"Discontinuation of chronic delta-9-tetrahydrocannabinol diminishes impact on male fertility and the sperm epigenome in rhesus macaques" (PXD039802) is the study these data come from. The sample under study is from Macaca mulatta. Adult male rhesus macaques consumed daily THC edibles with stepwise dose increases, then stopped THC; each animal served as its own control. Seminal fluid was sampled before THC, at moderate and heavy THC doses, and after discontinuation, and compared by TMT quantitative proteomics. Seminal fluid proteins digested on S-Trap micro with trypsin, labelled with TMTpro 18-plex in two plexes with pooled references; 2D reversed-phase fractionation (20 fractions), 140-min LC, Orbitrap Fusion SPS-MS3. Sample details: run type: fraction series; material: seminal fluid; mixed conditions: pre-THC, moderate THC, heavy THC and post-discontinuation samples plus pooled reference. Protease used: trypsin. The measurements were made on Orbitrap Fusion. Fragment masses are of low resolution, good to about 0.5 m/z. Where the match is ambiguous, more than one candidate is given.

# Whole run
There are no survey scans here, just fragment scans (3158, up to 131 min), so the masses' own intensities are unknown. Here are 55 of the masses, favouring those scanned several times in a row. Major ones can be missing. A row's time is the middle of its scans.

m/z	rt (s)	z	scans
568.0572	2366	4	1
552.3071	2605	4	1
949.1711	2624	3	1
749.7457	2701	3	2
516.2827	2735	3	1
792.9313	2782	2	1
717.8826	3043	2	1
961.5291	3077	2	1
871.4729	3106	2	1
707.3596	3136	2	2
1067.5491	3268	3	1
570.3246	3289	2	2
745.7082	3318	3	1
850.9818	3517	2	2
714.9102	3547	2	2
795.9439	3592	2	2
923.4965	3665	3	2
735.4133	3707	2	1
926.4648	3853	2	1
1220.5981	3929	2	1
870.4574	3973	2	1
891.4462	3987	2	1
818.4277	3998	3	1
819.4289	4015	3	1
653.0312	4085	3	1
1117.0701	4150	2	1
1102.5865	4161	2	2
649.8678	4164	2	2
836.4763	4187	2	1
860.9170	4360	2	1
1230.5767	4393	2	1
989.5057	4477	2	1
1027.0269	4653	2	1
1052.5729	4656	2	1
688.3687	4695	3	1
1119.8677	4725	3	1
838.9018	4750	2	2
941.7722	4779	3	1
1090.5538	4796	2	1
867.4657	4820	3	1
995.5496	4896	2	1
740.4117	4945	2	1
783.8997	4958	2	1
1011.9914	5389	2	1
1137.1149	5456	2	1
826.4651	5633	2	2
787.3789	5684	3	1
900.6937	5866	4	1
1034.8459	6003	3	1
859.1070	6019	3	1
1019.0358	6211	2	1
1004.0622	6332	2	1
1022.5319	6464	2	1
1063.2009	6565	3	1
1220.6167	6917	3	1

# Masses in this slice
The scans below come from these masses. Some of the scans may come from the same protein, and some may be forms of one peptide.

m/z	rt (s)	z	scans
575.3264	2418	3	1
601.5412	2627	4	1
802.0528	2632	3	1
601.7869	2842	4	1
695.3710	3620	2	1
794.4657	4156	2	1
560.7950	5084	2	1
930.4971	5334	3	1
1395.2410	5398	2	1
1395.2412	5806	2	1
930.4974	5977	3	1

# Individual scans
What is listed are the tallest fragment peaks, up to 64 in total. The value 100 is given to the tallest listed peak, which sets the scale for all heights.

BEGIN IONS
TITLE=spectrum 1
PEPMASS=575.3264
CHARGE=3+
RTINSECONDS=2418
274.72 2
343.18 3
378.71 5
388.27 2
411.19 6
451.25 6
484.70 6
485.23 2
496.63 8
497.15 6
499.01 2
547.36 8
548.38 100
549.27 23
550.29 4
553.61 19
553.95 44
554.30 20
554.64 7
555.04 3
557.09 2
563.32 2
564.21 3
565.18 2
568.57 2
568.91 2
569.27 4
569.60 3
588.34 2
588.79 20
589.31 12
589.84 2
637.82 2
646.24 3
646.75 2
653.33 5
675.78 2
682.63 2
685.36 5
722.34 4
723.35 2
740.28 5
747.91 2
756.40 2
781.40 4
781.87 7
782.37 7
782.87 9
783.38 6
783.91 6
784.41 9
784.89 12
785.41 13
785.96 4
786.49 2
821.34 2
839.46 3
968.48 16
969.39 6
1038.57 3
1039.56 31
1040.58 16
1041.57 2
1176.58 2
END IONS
Top hit: (tmtpro)-QGYSVEAHPK(tmtpro) (prob. 99%)
From: Pentraxin family member (APCS, F7H1V9)
Fragment matches: y3++ = 343.18, y4++ = 378.71, b5-H2O++ = 411.19, y1 = 451.25, y2 = 548.38, y2 iso1 = 549.27, b8++ = 588.79, b3 = 653.33, y3 = 685.36, b4-H2O = 722.34, b4 = 740.28, b5 = 839.46, b6 = 968.48, b6 iso1 = 969.39, b7 = 1039.56, b7 iso1 = 1040.58, b8 = 1176.58

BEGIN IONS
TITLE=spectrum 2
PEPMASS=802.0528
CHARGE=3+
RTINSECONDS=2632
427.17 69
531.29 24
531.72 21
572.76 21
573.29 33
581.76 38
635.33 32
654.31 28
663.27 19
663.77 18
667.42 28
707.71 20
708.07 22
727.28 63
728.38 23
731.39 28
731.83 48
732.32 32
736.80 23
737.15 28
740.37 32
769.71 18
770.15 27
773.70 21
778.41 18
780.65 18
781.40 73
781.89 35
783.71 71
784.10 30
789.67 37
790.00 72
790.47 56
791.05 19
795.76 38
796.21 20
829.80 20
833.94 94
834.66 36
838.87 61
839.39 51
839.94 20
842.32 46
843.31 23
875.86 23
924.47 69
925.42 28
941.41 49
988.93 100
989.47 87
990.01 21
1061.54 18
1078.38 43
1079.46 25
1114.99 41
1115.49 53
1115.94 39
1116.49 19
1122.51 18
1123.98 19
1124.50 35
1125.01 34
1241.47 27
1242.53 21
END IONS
Top hit: (tmtpro)-GSFSIQHTYHVDANDHDR isolated at M+1 (prob. 99%)
From: Semenogelin-2 (SEMG2, Q95196)
Fragment matches: y3 = 427.17, b8++ = 581.76, y6 = 727.28, y6 iso1 = 728.38, b10++ = 731.83, y12++ = 740.37, b5-H2O = 778.41, b11++ = 781.40, prec-H2O+++ = 795.76, b12++ = 838.87, y7 = 842.32, y7 iso1 = 843.31, b6 = 924.47, b6 iso1 = 925.42, y8 = 941.41, b15++ = 988.93, b7 = 1061.54, y9 = 1078.38, y9 iso1 = 1079.46, b17++ = 1115.49, y10 = 1241.47, y10 iso1 = 1242.53

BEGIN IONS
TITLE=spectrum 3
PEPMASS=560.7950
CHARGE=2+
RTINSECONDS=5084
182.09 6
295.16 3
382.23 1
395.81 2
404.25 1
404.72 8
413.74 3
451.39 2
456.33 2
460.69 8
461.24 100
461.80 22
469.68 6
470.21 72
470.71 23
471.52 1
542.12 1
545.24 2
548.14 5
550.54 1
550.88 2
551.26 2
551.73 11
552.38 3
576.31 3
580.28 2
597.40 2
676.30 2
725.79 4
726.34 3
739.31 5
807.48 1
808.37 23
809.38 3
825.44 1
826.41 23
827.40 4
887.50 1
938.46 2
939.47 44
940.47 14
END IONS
Top hit: (tmtpro)-VGDYSLY (prob. 99%)
From: Pentraxin family member (APCS, F7H1V9)
Fragment matches: y1 = 182.09, y2 = 295.16, b1 = 404.25, b2 = 461.24, prec-H2O++ = 551.73, b3 = 576.31, b4 = 739.31, b5-H2O = 808.37, b5-H2O iso1 = 809.38, b5 = 826.41, b5 iso1 = 827.40, b6 = 939.47, b6 iso1 = 940.47

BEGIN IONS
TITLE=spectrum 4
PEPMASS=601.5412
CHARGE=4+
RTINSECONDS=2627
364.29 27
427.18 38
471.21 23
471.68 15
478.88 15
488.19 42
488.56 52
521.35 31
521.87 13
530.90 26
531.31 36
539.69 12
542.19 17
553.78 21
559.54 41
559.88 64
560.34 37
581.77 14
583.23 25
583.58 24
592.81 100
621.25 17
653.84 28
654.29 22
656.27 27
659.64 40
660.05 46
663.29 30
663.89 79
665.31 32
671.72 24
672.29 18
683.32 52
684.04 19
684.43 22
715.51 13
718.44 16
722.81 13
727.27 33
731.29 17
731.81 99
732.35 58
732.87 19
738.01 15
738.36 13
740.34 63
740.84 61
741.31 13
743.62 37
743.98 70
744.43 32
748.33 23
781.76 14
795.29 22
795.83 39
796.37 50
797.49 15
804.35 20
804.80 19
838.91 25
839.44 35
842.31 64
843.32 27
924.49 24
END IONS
Top hit: (tmtpro)-GSFSIQHTYHVDANDHDR (prob. 99%)
From: Semenogelin-2 (SEMG2, Q95196)
Fragment matches: y6++ = 364.29, y3 = 427.18, y8++ = 471.21, y9++ = 539.69, y4 = 542.19, b8++ = 581.77, y10++ = 621.25, y5 = 656.27, b4-H2O = 665.31, y11++ = 671.72, b4 = 683.32, y6 = 727.27, b10++ = 731.81, y12++ = 740.34, b17+++ = 743.98, b5 = 796.37, b5 iso1 = 797.49, y13++ = 804.35, b12++ = 838.91, y7 = 842.31, y7 iso1 = 843.32, b6 = 924.49

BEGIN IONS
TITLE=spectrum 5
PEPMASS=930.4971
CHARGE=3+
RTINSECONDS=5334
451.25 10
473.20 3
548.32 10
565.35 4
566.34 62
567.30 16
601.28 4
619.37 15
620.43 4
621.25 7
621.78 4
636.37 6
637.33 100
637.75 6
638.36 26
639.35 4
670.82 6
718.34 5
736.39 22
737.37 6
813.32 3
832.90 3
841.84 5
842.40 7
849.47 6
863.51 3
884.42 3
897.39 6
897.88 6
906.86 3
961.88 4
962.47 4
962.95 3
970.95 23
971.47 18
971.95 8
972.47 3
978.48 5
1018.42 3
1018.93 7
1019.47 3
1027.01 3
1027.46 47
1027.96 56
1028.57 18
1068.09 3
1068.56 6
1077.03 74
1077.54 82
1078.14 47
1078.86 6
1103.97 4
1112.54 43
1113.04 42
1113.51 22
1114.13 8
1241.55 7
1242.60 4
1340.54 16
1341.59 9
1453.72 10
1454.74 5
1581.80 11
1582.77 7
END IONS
Top hit: (tmtpro)-TQGGSQTNYVLQTEELVAN(deam)K(tmtpro) (prob. 98%)
From: Semenogelin-2 (SEMG2, Q95196)
Fragment matches: y1 = 451.25, y2-H2O = 548.32, y2 = 566.34, y2 iso1 = 567.30, y3-H2O = 619.37, y3-H2O iso1 = 620.43, y3 = 637.33, b10++ = 670.82, y4 = 736.39, y4 iso1 = 737.37, b13-H2O++ = 832.90, b13++ = 841.84, y5 = 849.47, b6 = 863.51, b14-H2O++ = 897.39, b15-H2O++ = 961.88, b15++ = 970.95, y6 = 978.48, b16-H2O++ = 1018.42, b16++ = 1027.46, b17-H2O++ = 1068.09, b17++ = 1077.54, b18++ = 1112.54, b9 = 1241.55, b9 iso1 = 1242.60, b10 = 1340.54, b10 iso1 = 1341.59, b11 = 1453.72, b11 iso1 = 1454.74, b12 = 1581.80, b12 iso1 = 1582.77

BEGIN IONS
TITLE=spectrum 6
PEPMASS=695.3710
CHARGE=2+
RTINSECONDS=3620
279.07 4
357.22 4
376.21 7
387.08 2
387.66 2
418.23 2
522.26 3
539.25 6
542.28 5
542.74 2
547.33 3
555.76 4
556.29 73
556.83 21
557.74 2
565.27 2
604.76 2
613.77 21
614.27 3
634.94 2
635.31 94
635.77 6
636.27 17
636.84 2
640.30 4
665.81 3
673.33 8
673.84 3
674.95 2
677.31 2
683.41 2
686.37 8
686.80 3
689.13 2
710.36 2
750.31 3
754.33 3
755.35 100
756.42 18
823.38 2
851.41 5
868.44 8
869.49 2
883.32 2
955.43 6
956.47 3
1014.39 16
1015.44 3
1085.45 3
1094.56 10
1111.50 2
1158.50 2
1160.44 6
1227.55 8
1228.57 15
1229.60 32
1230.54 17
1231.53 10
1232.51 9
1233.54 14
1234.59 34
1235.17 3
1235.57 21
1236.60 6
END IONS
Top hit: (tmtpro)-AYTDLSRPY (prob. 99%)
From: Pentraxin family member (APCS, F7H1V9)
Fragment matches: y2 = 279.07, b1 = 376.21, y3-NH3 = 418.23, y4 = 522.26, b2 = 539.25, b7++ = 556.29, y5 = 635.31, b3 = 640.30, prec-H2O++ = 686.37, y6 = 750.31, b4 = 755.35, b4 iso1 = 756.42, y7 = 851.41, b5 = 868.44, b5 iso1 = 869.49, b6 = 955.43, b6 iso1 = 956.47, y8 = 1014.39, y8 iso1 = 1015.44, b7-NH3 = 1094.56, b7 = 1111.50

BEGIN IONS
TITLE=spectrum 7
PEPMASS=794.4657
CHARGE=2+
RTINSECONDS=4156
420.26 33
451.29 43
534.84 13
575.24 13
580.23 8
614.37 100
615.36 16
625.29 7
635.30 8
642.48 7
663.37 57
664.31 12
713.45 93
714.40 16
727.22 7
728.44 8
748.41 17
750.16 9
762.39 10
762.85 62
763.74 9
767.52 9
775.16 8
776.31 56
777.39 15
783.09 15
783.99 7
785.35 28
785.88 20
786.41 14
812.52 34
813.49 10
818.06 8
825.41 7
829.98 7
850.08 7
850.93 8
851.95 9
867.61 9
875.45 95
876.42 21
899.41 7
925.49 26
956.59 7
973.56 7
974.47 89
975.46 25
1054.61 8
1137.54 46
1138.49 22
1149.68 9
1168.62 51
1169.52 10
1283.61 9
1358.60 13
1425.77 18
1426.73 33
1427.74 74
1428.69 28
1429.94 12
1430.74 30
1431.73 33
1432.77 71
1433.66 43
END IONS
Top hit: (tmtpro)-DNELVVYK(tmtpro) (prob. 99%)
From: Pentraxin family member (APCS, F7H1V9)
Fragment matches: b1 = 420.26, y1 = 451.29, y2 = 614.37, y2 iso1 = 615.36, a3 = 635.30, b3 = 663.37, b3 iso1 = 664.31, y3 = 713.45, y3 iso1 = 714.40, a4 = 748.41, b4 = 776.31, b4 iso1 = 777.39, prec-H2O++ = 785.35, y4 = 812.52, y4 iso1 = 813.49, b5 = 875.45, b5 iso1 = 876.42, y5 = 925.49, b6-H2O = 956.59, b6 = 974.47, b6 iso1 = 975.46, y6 = 1054.61, b7 = 1137.54, b7 iso1 = 1138.49, y7 = 1168.62, y7 iso1 = 1169.52

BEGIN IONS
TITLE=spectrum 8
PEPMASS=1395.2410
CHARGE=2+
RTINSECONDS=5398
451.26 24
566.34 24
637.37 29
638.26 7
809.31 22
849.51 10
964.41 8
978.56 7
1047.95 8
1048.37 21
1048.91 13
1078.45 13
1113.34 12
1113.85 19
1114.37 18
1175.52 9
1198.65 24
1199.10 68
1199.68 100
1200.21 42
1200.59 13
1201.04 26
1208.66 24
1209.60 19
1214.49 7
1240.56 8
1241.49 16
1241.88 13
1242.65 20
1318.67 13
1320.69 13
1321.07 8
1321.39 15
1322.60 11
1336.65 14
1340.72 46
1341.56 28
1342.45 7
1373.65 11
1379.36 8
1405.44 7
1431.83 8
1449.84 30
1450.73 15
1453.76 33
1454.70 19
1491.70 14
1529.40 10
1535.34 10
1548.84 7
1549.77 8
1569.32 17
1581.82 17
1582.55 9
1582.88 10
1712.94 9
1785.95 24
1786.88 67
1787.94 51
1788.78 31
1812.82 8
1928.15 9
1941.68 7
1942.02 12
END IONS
The same neutral mass as scan 5, in a different charge state. The peaks in common include that scan's b10, b11, b12, y1, y2, y3, y5 and y6.
Top hit: (tmtpro)-TQGGSQTNYVLQTEELVAN(deam)K(tmtpro) (prob. 98%)
From: Semenogelin-2 (SEMG2, Q95196)
Fragment matches: y1 = 451.26, y2 = 566.34, y3 = 637.37, y3 iso1 = 638.26, y5 = 849.51, b7 = 964.41, y6 = 978.56, b8 = 1078.45, y8 = 1208.66, y8 iso1 = 1209.60, b9 = 1241.49, y9-H2O = 1318.67, y9 = 1336.65, b10 = 1340.72, b10 iso1 = 1341.56, y10-H2O = 1431.83, y10 = 1449.84, y10 iso1 = 1450.73, b11 = 1453.76, b11 iso1 = 1454.70, y11 = 1548.84, y11 iso1 = 1549.77, b12 = 1581.82

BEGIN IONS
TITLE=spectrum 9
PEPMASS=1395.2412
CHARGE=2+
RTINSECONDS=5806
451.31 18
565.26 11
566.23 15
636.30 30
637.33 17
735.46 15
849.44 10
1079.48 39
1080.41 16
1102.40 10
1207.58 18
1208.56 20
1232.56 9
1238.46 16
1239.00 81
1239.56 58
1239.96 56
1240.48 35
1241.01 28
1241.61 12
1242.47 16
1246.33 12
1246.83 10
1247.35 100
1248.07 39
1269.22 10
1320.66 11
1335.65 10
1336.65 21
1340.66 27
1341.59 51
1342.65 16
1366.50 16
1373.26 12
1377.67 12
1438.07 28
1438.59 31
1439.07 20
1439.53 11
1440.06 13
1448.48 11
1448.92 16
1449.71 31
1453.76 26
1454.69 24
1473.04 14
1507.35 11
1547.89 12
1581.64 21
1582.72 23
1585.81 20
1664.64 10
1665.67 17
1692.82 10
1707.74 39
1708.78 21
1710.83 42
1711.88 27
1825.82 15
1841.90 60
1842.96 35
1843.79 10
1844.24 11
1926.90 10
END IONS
Top hit: (tmtpro)-TQGGSQTN(deam)YVLQTEELVANK(tmtpro) (prob. 95%)
From: Semenogelin-2 (SEMG2, Q95196)
Fragment matches: y1 = 451.31, y2 = 565.26, y3 = 636.30, y4 or b5 = 735.46, b8 = 1079.48, b8 iso1 = 1080.41, y8 = 1207.58, b9 = 1242.47, y9 = 1335.65, b10 = 1341.59, b10 iso1 = 1342.65, b11 = 1454.69, y11 = 1547.89, b12 = 1582.72, y12 = 1710.83, y12 iso1 = 1711.88, y13 = 1825.82, y14 = 1926.90

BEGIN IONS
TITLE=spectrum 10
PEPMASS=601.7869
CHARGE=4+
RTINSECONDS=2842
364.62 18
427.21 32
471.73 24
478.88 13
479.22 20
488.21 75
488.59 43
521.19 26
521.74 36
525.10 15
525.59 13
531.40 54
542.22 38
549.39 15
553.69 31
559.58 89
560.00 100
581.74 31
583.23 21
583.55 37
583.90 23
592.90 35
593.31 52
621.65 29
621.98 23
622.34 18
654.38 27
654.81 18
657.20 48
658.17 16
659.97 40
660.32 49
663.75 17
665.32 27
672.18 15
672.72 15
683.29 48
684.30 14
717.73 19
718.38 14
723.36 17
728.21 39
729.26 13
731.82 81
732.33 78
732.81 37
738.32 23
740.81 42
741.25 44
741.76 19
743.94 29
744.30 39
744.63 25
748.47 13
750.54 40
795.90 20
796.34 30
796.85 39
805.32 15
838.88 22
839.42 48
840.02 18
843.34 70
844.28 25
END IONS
Against scan 4, this peptide measures about 0.98 Da heavier. The peaks in common include that scan's b4, b5, b10++, y3, y4 and y11++.
Top hit: (tmtpro)-GSFSIQHTYHVDAN(deam)DHDR (prob. 98%)
From: Semenogelin-2 (SEMG2, Q95196)
Fragment matches: y3 = 427.21, y4 = 542.22, y10++ or b14+++ = 621.65, y5 = 657.20, y5 iso1 = 658.17, b4-H2O = 665.32, y11++ = 672.18, b4 = 683.29, b4 iso1 = 684.30, y6 = 728.21, y6 iso1 = 729.26, b10++ = 731.82, y12++ = 741.25, b5 = 796.34, b12++ = 839.42, y7 = 843.34, y7 iso1 = 844.28

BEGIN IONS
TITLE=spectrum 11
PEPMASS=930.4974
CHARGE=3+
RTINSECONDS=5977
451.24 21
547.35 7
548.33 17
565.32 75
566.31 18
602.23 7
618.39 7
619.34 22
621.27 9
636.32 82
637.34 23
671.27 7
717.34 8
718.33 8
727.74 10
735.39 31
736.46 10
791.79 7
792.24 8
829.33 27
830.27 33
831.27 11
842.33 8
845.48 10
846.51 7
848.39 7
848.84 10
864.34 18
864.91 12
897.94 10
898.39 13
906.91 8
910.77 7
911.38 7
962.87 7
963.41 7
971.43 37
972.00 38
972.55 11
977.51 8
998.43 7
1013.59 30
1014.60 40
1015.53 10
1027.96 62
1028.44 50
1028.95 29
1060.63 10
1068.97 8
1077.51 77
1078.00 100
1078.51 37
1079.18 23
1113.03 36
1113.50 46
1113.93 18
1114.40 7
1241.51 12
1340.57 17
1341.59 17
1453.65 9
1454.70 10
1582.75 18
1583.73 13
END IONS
The same precursor as scan 5, but 11 min later. A modification may sit on another residue here, which would move the fragments between the two sites. Recurring here: scan 5's b10++, b13++, b15++, b17++ and y1.
Top hit: (tmtpro)-TQ(deam)GGSQTNYVLQTEELVANK(tmtpro) (prob. 50%) / (tmtpro)-TQGGSQTNYVLQ(deam)TEELVANK(tmtpro) (prob. 30%) / (tmtpro)-TQGGSQ(deam)TNYVLQTEELVANK(tmtpro) (prob. 5%)
Positional isomers that this scan does not fully resolve.
From: Semenogelin-2 (SEMG2, Q95196)
Fragment matches, assuming the first: y1 = 451.24, y2-H2O = 547.35, y2-NH3 = 548.33, y2 = 565.32, y2 iso1 = 566.31, y3-H2O = 618.39, y3-NH3 = 619.34, a4 = 621.27, y3 = 636.32, y3 iso1 = 637.34, b10++ = 671.27, y4-H2O = 717.34, b5-H2O or y4-NH3 = 718.33, b11++ = 727.74, y4 = 735.39, y4 iso1 = 736.46, b12++ = 791.79, b13++ = 842.33, y5 = 848.39, b6 = 864.34, b14-H2O++ = 897.94, b14++ = 906.91, y14++ = 963.41, b15++ = 971.43, y6 = 977.51, b16++ = 1028.44, b17++ = 1078.00, b18++ = 1113.50, b11 = 1454.70, b12 = 1582.75, b12 iso1 = 1583.73

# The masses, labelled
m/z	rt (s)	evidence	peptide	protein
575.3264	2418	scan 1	(tmtpro)-QGYSVEAHPK(tmtpro)	APCS
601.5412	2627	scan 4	(tmtpro)-GSFSIQHTYHVDANDHDR	SEMG2
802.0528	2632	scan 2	(tmtpro)-GSFSIQHTYHVDANDHDR isolated at M+1	SEMG2
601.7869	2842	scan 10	(tmtpro)-GSFSIQHTYHVDAN(deam)DHDR	SEMG2
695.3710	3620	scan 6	(tmtpro)-AYTDLSRPY	APCS
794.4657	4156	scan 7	(tmtpro)-DNELVVYK(tmtpro)	APCS
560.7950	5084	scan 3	(tmtpro)-VGDYSLY	APCS
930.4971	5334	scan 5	(tmtpro)-TQGGSQTNYVLQTEELVAN(deam)K(tmtpro)	SEMG2
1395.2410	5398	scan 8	(tmtpro)-TQGGSQTNYVLQTEELVAN(deam)K(tmtpro)	SEMG2
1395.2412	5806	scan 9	(tmtpro)-TQGGSQTN(deam)YVLQTEELVANK(tmtpro)	SEMG2
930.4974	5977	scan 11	(tmtpro)-TQ(deam)GGSQTNYVLQTEELVANK(tmtpro) (site uncertain)	SEMG2

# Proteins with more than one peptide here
- Scans 1, 3, 6 and 7: 4 peptides of Pentraxin family member (APCS, F7H1V9). These scans cover residues 58-66, 77-84, 87-93 and 140-149 of its 223 residues.
- Scans 2, 4, 5, 8, 9, 10 and 11: 2 peptides of Semenogelin-2 (SEMG2, Q95196). These scans cover residues 61-78 and 186-205 of its 706 residues.